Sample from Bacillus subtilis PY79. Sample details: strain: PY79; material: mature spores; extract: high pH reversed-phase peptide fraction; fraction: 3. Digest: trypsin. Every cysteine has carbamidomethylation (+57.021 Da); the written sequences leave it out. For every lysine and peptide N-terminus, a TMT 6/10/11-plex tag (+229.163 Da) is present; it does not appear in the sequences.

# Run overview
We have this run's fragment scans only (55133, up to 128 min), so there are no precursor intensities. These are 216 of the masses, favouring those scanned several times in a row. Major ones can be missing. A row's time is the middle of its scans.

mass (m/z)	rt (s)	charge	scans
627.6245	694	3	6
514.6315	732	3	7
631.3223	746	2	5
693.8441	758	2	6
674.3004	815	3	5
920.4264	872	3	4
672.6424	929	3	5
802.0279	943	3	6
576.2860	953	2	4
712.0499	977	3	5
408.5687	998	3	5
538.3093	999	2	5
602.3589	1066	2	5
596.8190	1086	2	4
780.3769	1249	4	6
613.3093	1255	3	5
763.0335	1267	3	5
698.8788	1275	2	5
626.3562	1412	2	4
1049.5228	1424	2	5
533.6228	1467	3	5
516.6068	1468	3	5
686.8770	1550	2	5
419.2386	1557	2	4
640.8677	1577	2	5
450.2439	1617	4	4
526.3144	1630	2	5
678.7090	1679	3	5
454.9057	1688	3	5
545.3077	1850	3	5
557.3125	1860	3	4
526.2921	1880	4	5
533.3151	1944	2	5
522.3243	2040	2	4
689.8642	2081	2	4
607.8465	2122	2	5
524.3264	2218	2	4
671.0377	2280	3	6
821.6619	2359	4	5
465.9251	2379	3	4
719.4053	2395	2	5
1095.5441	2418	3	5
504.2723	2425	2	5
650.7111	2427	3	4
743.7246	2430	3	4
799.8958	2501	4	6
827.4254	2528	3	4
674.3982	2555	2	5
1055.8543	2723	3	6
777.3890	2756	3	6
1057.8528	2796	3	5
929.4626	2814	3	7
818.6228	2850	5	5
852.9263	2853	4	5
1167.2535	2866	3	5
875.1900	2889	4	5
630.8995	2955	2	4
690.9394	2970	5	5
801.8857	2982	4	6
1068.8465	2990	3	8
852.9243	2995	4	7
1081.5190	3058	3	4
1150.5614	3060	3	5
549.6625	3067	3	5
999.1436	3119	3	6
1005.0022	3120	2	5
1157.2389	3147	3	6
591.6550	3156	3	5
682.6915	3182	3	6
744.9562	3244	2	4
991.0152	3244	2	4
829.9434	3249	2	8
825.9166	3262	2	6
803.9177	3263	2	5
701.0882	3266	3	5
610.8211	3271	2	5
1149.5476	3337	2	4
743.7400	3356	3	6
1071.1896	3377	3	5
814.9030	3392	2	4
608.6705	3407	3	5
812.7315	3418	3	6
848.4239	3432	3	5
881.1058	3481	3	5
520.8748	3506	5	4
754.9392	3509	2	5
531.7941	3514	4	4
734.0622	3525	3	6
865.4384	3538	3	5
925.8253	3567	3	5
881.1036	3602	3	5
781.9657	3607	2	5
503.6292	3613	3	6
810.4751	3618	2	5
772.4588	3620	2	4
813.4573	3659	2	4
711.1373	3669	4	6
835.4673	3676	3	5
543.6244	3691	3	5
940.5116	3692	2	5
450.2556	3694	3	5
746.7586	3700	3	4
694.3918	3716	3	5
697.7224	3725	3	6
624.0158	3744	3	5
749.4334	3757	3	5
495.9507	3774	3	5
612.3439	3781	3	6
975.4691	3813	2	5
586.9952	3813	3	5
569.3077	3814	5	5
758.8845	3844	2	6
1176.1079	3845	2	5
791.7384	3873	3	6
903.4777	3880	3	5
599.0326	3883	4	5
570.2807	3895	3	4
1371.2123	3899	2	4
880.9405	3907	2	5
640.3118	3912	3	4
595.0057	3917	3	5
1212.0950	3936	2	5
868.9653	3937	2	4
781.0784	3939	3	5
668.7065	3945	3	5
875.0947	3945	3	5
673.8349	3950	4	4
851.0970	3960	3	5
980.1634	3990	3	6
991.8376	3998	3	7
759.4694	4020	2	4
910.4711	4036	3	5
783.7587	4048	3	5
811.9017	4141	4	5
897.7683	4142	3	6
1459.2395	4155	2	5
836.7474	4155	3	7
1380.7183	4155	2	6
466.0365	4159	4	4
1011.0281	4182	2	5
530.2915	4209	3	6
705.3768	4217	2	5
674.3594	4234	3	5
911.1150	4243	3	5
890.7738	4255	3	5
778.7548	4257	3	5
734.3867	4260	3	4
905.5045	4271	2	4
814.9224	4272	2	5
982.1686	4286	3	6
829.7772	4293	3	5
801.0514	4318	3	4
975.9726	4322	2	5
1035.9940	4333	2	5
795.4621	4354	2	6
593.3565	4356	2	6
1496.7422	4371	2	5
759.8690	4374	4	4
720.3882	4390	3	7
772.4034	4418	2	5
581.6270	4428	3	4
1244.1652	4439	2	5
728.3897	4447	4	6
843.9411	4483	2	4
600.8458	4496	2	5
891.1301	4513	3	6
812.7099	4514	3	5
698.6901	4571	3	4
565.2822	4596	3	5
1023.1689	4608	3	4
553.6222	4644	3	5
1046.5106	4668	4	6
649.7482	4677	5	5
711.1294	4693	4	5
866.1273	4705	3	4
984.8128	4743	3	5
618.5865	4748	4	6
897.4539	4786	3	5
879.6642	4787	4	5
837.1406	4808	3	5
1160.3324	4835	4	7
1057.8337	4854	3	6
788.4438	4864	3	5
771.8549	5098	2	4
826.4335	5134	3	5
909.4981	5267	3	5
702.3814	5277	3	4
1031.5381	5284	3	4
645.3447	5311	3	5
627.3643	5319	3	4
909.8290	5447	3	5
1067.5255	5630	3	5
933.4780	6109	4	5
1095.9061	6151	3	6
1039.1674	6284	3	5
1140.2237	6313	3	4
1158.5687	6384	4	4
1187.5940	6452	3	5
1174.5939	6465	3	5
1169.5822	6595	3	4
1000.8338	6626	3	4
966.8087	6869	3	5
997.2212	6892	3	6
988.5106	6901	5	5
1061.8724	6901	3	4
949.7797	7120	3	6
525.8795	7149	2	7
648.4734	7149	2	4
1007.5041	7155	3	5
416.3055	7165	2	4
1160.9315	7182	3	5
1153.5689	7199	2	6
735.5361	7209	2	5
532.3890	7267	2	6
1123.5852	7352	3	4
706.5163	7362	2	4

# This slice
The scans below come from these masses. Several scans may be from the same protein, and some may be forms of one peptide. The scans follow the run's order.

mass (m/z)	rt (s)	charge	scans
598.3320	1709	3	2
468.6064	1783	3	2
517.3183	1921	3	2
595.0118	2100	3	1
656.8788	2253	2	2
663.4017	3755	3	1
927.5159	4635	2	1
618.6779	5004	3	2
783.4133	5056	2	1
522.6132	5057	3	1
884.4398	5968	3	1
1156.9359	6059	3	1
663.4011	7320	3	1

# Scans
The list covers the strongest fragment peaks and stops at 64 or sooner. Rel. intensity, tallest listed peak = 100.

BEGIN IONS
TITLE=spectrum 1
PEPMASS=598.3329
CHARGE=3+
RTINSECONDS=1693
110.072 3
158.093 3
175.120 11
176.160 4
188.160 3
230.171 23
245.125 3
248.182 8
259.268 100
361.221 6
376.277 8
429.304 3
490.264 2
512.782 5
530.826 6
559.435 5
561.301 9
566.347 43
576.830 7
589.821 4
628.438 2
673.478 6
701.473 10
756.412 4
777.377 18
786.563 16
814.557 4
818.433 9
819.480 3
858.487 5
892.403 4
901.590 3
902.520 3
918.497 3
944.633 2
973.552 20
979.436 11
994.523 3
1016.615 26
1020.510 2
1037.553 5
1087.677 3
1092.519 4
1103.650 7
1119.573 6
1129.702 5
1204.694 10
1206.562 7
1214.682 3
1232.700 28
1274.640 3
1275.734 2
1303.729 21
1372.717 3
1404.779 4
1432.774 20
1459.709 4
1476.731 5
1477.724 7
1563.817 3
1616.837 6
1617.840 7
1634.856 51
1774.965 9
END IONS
Top candidate: KNISDSEAEVSR
Confidence: 0.99
Interpreted peaks: 1232.70: b7, 1016.62: b5, 230.17: cleaved tag, 1303.73: b8, 1432.77: b9, 777.38: y7, 786.56: a3, 979.44: y9, 175.12: y1, 701.47: b2, 1204.69: a7, 561.30: y5, 1103.65: b6, 1206.56: y11, 673.48: a2, 361.22: y3, 559.44: a1, 1404.78: a9, 814.56: b3, 892.40: y8, 1092.52: y10, 1214.68: b7-H2O, 245.13: y2-NH3, 901.59: b4, 158.09: y1-NH3, 1275.73: a8, 490.26: y4

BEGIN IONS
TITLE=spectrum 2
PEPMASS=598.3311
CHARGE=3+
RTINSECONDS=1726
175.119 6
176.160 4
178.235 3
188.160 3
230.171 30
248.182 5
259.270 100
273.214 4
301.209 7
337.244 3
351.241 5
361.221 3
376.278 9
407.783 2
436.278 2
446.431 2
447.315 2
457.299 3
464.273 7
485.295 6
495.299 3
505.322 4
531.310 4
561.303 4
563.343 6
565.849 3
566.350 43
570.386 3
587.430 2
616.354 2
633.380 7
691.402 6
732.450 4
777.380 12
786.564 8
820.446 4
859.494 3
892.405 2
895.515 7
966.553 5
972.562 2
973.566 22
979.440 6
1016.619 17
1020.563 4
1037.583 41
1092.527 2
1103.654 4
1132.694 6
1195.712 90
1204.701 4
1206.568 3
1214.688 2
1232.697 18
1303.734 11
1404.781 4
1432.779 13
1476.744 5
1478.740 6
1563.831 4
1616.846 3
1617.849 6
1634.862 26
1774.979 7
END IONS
Same precursor as scan 1. The peaks in common include that scan's y1, y3, y5, y7, y8, y9, y10 and y11.
Top candidate: KNISDSEAEVSR
Confidence: 0.99
Interpreted peaks: 230.17: cleaved tag, 1232.70: b7, 1016.62: b5, 1432.78: b9, 777.38: y7, 1303.73: b8, 786.56: a3, 175.12: y1, 979.44: y9, 351.24: b2 2+, 561.30: y5, 1204.70: a7, 1103.65: b6, 1404.78: a9, 361.22: y3, 1206.57: y11, 407.78: b3 2+, 1214.69: b7-H2O, 1092.53: y10, 892.41: y8, 587.43: b1

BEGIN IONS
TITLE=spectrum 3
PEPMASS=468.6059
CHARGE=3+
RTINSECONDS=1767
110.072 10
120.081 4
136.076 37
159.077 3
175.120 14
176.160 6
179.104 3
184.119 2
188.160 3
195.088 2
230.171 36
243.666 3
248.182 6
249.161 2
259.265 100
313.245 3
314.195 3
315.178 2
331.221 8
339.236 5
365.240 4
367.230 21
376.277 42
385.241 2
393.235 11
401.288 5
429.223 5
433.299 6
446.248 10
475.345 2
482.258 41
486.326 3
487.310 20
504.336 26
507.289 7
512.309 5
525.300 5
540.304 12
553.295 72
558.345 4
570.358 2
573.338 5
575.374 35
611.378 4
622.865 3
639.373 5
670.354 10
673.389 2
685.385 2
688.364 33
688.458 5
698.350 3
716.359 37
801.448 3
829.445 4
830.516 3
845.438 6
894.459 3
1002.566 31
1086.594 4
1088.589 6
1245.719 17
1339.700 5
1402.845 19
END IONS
Top candidate: HN[+0.9840]AYLAQK
Confidence: 0.99
Interpreted peaks: 553.30: b3, 376.28: y1, 482.26: b2, 716.36: b4, 136.08: immonium Y, 230.17: cleaved tag, 575.37: y3, 688.36: a4, 504.34: y2, 367.23: b1, 487.31: y2-NH3, 110.07: immonium H, 688.46: y4, 339.24: a1, 525.30: a3, 829.45: b5, 558.35: y3-NH3, 698.35: b4-H2O, 801.45: a5, 486.33: y2-H2O, 184.12: b1 2+

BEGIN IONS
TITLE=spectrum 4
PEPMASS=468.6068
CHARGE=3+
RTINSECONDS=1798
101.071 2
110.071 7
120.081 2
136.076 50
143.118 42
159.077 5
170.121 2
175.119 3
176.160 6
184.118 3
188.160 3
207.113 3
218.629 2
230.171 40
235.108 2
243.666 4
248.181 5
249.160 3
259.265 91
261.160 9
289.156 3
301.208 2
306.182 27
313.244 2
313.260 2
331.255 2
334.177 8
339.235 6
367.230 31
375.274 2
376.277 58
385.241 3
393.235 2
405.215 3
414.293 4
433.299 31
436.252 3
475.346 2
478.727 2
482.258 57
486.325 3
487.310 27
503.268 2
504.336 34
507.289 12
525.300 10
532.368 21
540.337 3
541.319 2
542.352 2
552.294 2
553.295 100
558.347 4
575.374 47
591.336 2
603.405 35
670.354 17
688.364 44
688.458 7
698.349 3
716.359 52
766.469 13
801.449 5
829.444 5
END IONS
Same precursor as scan 3. The peaks in common include that scan's b2, b3, b4, b5, y1, y2, y3 and y4.
Top candidate: HN[+0.9840]AYLAQK
Confidence: 0.99
Interpreted peaks: 553.30: b3, 376.28: y1, 482.26: b2, 716.36: b4, 136.08: immonium Y, 575.37: y3, 688.36: a4, 230.17: cleaved tag, 504.34: y2, 367.23: b1, 487.31: y2-NH3, 525.30: a3, 688.46: y4, 110.07: immonium H, 339.24: a1, 801.45: a5, 829.44: b5, 558.35: y3-NH3, 486.33: y2-H2O, 698.35: b4-H2O, 184.12: b1 2+, 207.11: internal AY-CO, 235.11: internal AY, 101.07: immonium Q

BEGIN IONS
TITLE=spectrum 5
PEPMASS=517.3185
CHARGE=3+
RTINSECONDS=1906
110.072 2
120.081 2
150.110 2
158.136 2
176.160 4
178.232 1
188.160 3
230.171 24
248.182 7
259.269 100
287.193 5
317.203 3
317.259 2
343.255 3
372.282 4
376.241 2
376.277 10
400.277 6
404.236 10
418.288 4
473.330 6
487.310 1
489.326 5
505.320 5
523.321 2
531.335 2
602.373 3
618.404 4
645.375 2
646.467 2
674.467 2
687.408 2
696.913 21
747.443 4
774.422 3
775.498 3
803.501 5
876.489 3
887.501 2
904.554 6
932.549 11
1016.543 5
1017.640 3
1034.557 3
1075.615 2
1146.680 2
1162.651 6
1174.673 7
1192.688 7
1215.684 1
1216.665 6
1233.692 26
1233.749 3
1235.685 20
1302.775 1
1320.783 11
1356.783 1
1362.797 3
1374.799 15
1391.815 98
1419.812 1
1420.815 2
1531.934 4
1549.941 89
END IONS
Top candidate: SKEELEK
Confidence: 0.90
Interpreted peaks: 1549.94: precursor, 230.17: cleaved tag, 932.55: b4, 376.28: y1, 1174.67: b6, 904.55: a4, 505.32: y2, 803.50: b3, 618.40: y3, 747.44: y4, 876.49: y5, 1233.75: y6, 317.20: b1, 523.32: b5 2+, 1146.68: a6, 646.47: a2, 674.47: b2, 487.31: y2-H2O

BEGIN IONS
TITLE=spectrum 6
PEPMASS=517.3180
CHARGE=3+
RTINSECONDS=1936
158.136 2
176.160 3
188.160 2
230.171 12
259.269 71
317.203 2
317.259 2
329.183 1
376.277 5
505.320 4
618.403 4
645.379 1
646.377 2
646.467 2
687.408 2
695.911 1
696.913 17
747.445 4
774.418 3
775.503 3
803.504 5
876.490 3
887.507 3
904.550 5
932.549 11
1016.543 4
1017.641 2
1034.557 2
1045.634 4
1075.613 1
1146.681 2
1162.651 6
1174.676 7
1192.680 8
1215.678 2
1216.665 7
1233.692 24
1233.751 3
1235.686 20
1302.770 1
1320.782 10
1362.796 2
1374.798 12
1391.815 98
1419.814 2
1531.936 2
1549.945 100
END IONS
The same precursor as scan 5. Shared peaks include that scan's b4, b6, y1, y2, y3, y4, y5 and y6.
Top candidate: SKEELEK
Confidence: 0.90
Interpreted peaks: 1549.95: precursor, 230.17: cleaved tag, 932.55: b4, 1174.68: b6, 376.28: y1, 904.55: a4, 803.50: b3, 618.40: y3, 1045.63: b5, 747.45: y4, 505.32: y2, 775.50: a3, 1233.75: y6, 876.49: y5, 1146.68: a6, 1017.64: a5, 646.47: a2, 317.20: b1

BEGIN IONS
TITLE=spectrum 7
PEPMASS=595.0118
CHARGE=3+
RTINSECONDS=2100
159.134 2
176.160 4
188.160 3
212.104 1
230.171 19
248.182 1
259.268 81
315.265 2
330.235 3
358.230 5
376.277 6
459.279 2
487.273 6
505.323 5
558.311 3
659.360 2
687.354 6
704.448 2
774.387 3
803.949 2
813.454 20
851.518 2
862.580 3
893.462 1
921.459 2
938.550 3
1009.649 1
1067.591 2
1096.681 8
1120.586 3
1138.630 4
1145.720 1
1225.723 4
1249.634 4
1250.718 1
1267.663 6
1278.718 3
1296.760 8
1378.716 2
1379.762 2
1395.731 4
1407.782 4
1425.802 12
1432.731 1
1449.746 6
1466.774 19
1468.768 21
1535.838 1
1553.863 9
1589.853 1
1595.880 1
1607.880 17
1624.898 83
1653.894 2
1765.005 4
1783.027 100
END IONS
Top candidate: QEAESFKEK
Confidence: 0.99
Interpreted peaks: 1783.03: precursor, 230.17: cleaved tag, 1425.80: y8, 1096.68: y5, 1296.76: y7, 376.28: y1, 487.27: b2, 687.35: b4, 358.23: b1, 505.32: y2, 1407.78: y8-H2O, 1225.72: y6, 774.39: b5, 330.24: a1, 862.58: y3, 558.31: b3, 1278.72: b7, 921.46: b6, 459.28: a2, 659.36: a4, 1250.72: a7, 1009.65: y4, 893.46: a6

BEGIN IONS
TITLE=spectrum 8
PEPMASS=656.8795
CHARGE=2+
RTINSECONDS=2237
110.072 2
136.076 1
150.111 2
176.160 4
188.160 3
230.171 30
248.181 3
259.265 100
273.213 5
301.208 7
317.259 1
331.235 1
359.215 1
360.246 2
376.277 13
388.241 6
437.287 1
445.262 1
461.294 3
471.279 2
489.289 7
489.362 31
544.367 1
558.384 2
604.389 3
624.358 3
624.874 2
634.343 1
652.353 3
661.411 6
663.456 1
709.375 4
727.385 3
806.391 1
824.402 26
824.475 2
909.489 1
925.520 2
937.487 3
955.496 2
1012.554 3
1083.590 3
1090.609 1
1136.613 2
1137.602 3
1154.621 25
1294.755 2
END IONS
Top candidate: ASTYGN[+0.9840]LK
Confidence: 0.99
Interpreted peaks: 489.36: y2, 230.17: cleaved tag, 824.40: b6, 376.28: y1, 301.21: b1, 489.29: b3, 388.24: b2, 661.41: y4, 273.21: a1, 709.38: b5, 461.29: a3, 652.35: b4, 624.36: a4, 604.39: y3, 1012.55: y7, 937.49: b7, 360.25: a2, 824.48: y5, 925.52: y6, 471.28: b3-H2O, 806.39: b6-H2O, 909.49: a7, 136.08: immonium Y, 634.34: b4-H2O

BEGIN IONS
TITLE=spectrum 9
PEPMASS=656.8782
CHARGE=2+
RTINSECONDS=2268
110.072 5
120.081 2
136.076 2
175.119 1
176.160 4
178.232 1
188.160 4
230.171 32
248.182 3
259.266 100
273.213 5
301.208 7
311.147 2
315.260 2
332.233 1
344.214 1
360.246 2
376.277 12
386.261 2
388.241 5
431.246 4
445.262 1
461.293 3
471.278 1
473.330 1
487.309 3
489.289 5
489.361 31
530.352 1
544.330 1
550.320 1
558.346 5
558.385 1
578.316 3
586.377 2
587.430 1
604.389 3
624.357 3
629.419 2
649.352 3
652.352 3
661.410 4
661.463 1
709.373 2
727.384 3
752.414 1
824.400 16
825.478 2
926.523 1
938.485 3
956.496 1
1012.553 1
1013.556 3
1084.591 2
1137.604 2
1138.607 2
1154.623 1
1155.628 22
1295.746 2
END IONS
The same precursor as scan 8. Recurring here: that scan's b4, b5, b6, y1, y2, y3, y4 and y7.
Top candidate: ASTYGN[+0.9840]LK
Confidence: 0.99
Interpreted peaks: 230.17: cleaved tag, 489.36: y2, 824.40: b6, 376.28: y1, 301.21: b1, 388.24: b2, 489.29: b3, 273.21: a1, 661.41: y4, 624.36: a4, 604.39: y3, 461.29: a3, 652.35: b4, 586.38: y3-H2O, 136.08: immonium Y, 709.37: b5, 360.25: a2, 471.28: b3-H2O, 1012.55: y7

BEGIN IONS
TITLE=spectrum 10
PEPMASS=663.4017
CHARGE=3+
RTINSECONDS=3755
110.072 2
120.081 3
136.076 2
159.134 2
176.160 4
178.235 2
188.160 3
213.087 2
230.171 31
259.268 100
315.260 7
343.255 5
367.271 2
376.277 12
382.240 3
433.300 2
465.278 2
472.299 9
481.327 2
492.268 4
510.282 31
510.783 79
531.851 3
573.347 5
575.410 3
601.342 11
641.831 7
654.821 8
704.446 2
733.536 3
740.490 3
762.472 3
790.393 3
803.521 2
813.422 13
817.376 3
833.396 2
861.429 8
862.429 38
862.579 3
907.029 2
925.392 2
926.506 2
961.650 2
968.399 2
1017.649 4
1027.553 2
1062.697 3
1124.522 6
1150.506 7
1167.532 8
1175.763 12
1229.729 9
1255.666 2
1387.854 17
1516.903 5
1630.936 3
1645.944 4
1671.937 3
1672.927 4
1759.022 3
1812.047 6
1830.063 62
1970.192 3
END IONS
Top candidate: LEEPDLTVEKK
Confidence: 0.99
Interpreted peaks: 230.17: cleaved tag, 1387.85: y8, 813.42: b5, 376.28: y1, 601.34: b3, 472.30: b2, 315.26: a1, 343.26: b1, 573.35: a3, 1516.90: y9, 1645.94: y10, 862.58: y3, 531.85: y5 2+, 733.54: y2, 1062.70: y5, 961.65: y4, 1027.55: b7, 367.27: y2 2+, 926.51: b6, 481.33: y4 2+, 1255.67: b9

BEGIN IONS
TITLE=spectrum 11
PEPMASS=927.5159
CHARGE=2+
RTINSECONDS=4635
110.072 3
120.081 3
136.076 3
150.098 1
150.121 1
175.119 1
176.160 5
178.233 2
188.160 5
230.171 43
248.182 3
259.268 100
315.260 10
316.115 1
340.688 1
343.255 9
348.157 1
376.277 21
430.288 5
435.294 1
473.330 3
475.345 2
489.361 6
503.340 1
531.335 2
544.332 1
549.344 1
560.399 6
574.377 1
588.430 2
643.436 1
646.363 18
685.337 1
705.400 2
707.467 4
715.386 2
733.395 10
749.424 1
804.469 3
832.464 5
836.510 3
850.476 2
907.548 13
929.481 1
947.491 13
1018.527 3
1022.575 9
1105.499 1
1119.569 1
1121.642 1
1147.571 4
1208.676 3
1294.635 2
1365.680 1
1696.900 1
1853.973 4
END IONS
Top candidate: ISTDSVN[+0.9840]AEFALK
Confidence: 0.99
Interpreted peaks: 230.17: cleaved tag, 376.28: y1, 646.36: b4, 947.49: b7, 907.55: y6, 315.26: a1, 733.40: b5, 343.26: b1, 1022.58: y7, 489.36: y2, 560.40: y3, 430.29: b2, 832.46: b6, 707.47: y4, 1147.57: b9, 804.47: a6, 120.08: immonium F, 1208.68: y9, 836.51: y5, 1018.53: b8, 715.39: b5-H2O, 1294.64: b10, 531.34: b3, 705.40: a5, 503.34: a3, 348.16: internal AEF, 1119.57: a9, 1365.68: b11, 316.12: internal N[+0.9840]AE, 1121.64: y8, 929.48: b7-H2O

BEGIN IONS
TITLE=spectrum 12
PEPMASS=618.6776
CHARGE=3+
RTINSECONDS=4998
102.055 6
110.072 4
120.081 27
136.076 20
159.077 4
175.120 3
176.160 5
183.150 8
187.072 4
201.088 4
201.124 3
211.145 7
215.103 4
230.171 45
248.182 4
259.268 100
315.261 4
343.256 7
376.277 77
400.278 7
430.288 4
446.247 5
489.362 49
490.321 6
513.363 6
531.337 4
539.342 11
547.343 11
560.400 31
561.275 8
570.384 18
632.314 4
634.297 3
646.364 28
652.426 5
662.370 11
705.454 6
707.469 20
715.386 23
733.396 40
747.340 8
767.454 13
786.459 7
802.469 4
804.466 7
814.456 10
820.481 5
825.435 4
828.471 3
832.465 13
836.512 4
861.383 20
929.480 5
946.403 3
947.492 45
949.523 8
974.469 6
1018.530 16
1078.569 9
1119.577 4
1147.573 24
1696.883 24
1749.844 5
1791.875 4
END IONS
Same neutral mass as scan 11, at another charge, but 6 min later. The peaks in common include that scan's b7, b8, b9, y1, y2, y3, y4 and y5.
Top candidate: ISTDSVN[+0.9840]AEFALK
Confidence: 0.99
Interpreted peaks: 376.28: y1, 489.36: y2, 947.49: b7, 230.17: cleaved tag, 733.40: b5, 560.40: y3, 646.36: b4, 120.08: immonium F, 1147.57: b9, 715.39: b5-H2O, 707.47: y4, 1018.53: b8, 832.47: b6, 814.46: b6-H2O, 343.26: b1, 804.47: a6, 102.06: immonium E, 929.48: b7-H2O, 531.34: b3, 1119.58: a9, 187.07: internal N[+0.9840]A, 201.09: internal AE, 836.51: y5, 215.10: internal VN[+0.9840], 430.29: b2, 159.08: internal N[+0.9840]A-CO, 315.26: a1

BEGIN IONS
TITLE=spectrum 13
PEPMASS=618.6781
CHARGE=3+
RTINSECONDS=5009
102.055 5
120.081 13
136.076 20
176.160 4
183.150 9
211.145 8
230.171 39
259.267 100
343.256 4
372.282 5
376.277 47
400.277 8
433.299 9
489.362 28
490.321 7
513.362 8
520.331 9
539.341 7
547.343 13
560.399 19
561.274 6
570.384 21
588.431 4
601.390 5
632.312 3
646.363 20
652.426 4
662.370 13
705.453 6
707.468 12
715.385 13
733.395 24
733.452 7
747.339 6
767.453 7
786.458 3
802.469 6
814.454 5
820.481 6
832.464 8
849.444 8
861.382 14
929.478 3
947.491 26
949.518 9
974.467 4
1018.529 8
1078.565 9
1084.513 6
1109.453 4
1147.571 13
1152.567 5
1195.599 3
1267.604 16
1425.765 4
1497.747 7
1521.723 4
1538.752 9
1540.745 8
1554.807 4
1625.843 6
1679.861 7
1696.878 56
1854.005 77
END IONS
Same precursor as scan 12 and at about the same time. Shared peaks include scan 12's b6, b7, b8, b9, y1, y2, y3 and y4.
Top candidate: ISTDSVN[+0.9840]AEFALK
Confidence: 0.99
Interpreted peaks: 376.28: y1, 230.17: cleaved tag, 489.36: y2, 947.49: b7, 733.40: b5, 646.36: b4, 560.40: y3, 120.08: immonium F, 715.39: b5-H2O, 1147.57: b9, 707.47: y4, 832.46: b6, 1018.53: b8, 102.06: immonium E, 814.45: b6-H2O, 343.26: b1, 929.48: b7-H2O

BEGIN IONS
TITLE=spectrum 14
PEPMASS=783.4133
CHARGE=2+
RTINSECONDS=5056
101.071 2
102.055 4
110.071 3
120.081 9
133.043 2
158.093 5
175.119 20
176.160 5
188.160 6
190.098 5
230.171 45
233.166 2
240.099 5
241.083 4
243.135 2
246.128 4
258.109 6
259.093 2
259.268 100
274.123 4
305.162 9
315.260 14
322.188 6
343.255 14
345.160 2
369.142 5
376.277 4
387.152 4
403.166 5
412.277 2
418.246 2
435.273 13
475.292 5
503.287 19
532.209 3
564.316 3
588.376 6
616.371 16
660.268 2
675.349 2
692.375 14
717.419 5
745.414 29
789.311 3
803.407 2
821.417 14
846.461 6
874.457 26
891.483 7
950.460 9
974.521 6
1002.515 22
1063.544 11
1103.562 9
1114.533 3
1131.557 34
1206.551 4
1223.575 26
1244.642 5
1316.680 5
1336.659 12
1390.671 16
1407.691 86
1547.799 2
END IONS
Top candidate: LCLEEQEIFR
Confidence: 0.99
Interpreted peaks: 230.17: cleaved tag, 1131.56: b7, 745.41: b4, 1223.58: y9, 874.46: b5, 1002.52: b6, 175.12: y1, 503.29: b2, 616.37: b3, 692.38: y5, 343.26: b1, 315.26: a1, 821.42: y6, 435.27: y3, 1063.54: y8, 305.16: y2-NH3, 120.08: immonium F, 1103.56: a7, 950.46: y7, 588.38: a3, 258.11: internal EQ, 846.46: a5, 974.52: a6, 322.19: y2, 1244.64: b8, 403.17: internal CLE, 475.29: a2, 158.09: y1-NH3, 717.42: a4, 240.10: internal EQ-H2O, 369.14: internal EEQ-H2O, 274.12: internal CL, 246.13: internal CL-CO, 241.08: internal EE-H2O, 102.06: immonium E, 387.15: internal EEQ, 1206.55: y9-NH3, 564.32: y4, 1114.53: b7-NH3, 532.21: internal CLEE, 418.25: y3-NH3, 675.35: y5-NH3, 259.09: internal EE, 803.41: y6-H2O, 133.04: immonium C(cam), 243.14: internal LE, 101.07: immonium Q

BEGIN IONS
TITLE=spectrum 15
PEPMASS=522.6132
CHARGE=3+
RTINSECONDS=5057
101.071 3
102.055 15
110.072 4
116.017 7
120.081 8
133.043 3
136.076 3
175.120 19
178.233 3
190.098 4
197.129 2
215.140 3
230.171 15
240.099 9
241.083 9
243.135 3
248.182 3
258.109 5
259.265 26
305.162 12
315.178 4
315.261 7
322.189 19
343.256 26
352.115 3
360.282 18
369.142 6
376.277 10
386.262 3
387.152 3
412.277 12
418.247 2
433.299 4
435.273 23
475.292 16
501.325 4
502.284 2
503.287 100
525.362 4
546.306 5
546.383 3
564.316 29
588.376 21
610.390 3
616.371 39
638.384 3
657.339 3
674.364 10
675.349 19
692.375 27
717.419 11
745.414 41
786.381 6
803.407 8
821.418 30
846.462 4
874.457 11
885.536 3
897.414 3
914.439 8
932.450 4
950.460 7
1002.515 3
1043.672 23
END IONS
The same neutral mass as scan 14, in a different charge state and at about the same time. The peaks in common include scan 14's b6, y1, y2, y3, y4, y5, y6 and y7.
Top candidate: LCLEEQEIFR
Confidence: 0.99
Interpreted peaks: 503.29: b2, 745.41: b4, 616.37: b3, 821.42: y6, 564.32: y4, 692.38: y5, 343.26: b1, 435.27: y3, 588.38: a3, 322.19: y2, 175.12: y1, 675.35: y5-NH3, 475.29: a2, 230.17: cleaved tag, 102.06: immonium E, 305.16: y2-NH3, 717.42: a4, 874.46: b5, 674.36: y5-H2O, 240.10: internal EQ-H2O, 120.08: immonium F, 803.41: y6-H2O, 315.26: a1, 950.46: y7, 369.14: internal EEQ-H2O, 546.31: y4-H2O, 258.11: internal EQ, 846.46: a5, 932.45: y7-H2O, 133.04: immonium C(cam), 215.14: internal LE-CO, 243.14: internal LE, 1002.52: b6, 387.15: internal EEQ, 101.07: immonium Q, 418.25: y3-NH3

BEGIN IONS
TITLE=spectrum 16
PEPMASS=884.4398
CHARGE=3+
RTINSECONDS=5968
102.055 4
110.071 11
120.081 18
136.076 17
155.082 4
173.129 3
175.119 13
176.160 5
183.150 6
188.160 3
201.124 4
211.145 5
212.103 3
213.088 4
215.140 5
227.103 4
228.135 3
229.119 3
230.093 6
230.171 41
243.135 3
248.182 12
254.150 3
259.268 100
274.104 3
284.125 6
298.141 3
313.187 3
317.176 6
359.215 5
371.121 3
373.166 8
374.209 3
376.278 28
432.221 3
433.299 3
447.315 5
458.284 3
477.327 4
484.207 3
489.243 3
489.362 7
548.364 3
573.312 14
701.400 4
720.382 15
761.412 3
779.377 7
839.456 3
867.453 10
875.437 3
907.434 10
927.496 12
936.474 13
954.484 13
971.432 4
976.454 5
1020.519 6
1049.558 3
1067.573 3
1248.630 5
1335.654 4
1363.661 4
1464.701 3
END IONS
Top candidate: EVDFFSIGTNDLIQYTM[+15.9949]AADR
Confidence: 0.90
Interpreted peaks: 230.17: cleaved tag, 120.08: immonium F, 136.08: immonium Y, 720.38: b4, 573.31: b3, 936.47: b6-H2O, 175.12: y1, 954.48: b6, 867.45: b5, 907.43: y8-CH4SO, 779.38: y7-CH4SO, 1020.52: y9-CH4SO, 1248.63: y11-CH4SO, 359.22: b1, 102.06: immonium E, 971.43: y8, 1067.57: b7, 839.46: a5, 1049.56: b7-H2O, 432.22: y4, 458.28: b2

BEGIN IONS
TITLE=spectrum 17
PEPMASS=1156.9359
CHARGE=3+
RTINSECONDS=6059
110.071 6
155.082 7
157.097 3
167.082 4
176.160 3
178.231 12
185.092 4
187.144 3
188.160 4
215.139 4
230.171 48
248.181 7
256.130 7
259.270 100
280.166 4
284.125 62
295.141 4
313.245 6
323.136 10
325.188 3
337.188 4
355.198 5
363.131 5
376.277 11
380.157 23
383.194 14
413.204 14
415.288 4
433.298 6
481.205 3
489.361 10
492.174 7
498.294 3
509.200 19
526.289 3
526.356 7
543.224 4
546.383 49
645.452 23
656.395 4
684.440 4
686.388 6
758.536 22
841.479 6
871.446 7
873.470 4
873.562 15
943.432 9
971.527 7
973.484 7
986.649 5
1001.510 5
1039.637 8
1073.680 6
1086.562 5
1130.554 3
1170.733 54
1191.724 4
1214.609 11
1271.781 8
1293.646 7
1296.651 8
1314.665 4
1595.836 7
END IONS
Top candidate: AGQAVSDDIEVGMM[+15.9949]VEIPSTAVIADQFAK as its M+2 isotope
Confidence: 0.20
Other candidates: AGQAVSDDIEVGM[+15.9949]MVEIPSTAVIADQFAK as its M+2 isotope, probability 0.20
The site of the modification is ambiguous.
Interpreted peaks, assuming the first: 230.17: cleaved tag, 376.28: y1, 1296.65: b11-H2O, 973.48: b8, 1086.56: b9, 1314.67: b11, 656.40: b5

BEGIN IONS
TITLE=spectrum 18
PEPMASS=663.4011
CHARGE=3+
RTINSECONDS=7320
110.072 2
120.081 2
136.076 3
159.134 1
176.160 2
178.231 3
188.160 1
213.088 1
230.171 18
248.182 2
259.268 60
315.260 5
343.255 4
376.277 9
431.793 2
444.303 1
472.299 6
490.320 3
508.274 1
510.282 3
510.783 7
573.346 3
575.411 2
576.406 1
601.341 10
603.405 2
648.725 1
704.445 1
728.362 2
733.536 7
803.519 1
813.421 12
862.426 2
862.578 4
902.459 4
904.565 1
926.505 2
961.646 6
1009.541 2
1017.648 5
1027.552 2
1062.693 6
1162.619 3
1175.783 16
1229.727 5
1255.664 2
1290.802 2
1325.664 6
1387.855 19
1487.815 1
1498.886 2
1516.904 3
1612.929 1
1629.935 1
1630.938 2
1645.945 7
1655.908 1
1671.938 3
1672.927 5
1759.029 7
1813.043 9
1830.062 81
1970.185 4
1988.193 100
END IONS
The same precursor as scan 10, but 59 min later. Recurring here: scan 10's y1, y2, y3, y4, y5, y8, y9 and y10.
Top candidate: LEEPDLTVEKK
Confidence: 0.99
Interpreted peaks: 1988.19: precursor, 1387.86: y8, 230.17: cleaved tag, 1175.78: y6, 813.42: b5, 601.34: b3, 376.28: y1, 1645.95: y10, 733.54: y2, 472.30: b2, 1062.69: y5, 961.65: y4, 315.26: a1, 343.26: b1, 862.58: y3, 573.35: a3, 1516.90: y9, 1027.55: b7, 1255.66: b9, 926.51: b6, 1498.89: y9-H2O, 1290.80: y7, 1009.54: b7-H2O, 431.79: y3 2+, 1612.93: b10, 444.30: a2

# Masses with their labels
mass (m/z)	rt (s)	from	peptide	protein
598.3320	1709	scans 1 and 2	KNISDSEAEVSR	ptsI
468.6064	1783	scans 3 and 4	HN[+0.9840]AYLAQK	ptsI
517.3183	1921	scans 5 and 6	SKEELEK	ptsI (or a close relative)
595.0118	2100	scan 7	QEAESFKEK	ptsI
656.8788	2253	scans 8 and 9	ASTYGN[+0.9840]LK	ptsI
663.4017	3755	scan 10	LEEPDLTVEKK	ptsI
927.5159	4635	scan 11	ISTDSVN[+0.9840]AEFALK	ptsI
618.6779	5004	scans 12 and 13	ISTDSVN[+0.9840]AEFALK	ptsI
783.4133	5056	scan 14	LCLEEQEIFR	ptsI
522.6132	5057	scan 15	LCLEEQEIFR	ptsI
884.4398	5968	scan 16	EVDFFSIGTNDLIQYTM[+15.9949]AADR	ptsI
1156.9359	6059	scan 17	AGQAVSDDIEVGMM[+15.9949]VEIPSTAVIADQFAK as its M+2 isotope (only a guess)	ptsI, if the peptide is right
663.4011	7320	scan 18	LEEPDLTVEKK	ptsI

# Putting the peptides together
- Scans 1, 2, 3, 4, 5, 6, 7, 8, 9, 10, 11, 12, 13, 14, 15, 16 and 18: 9 peptides of Phosphoenolpyruvate-protein phosphotransferase (ptsI, P08838). These scans cover residues 21-42, 50-56, 93-105, 243-250, 362-371, 380-387, 445-465 and 543-551 of its 570 residues. 1 of the peptides could also come from a close relative. Scan 17 may belong here too.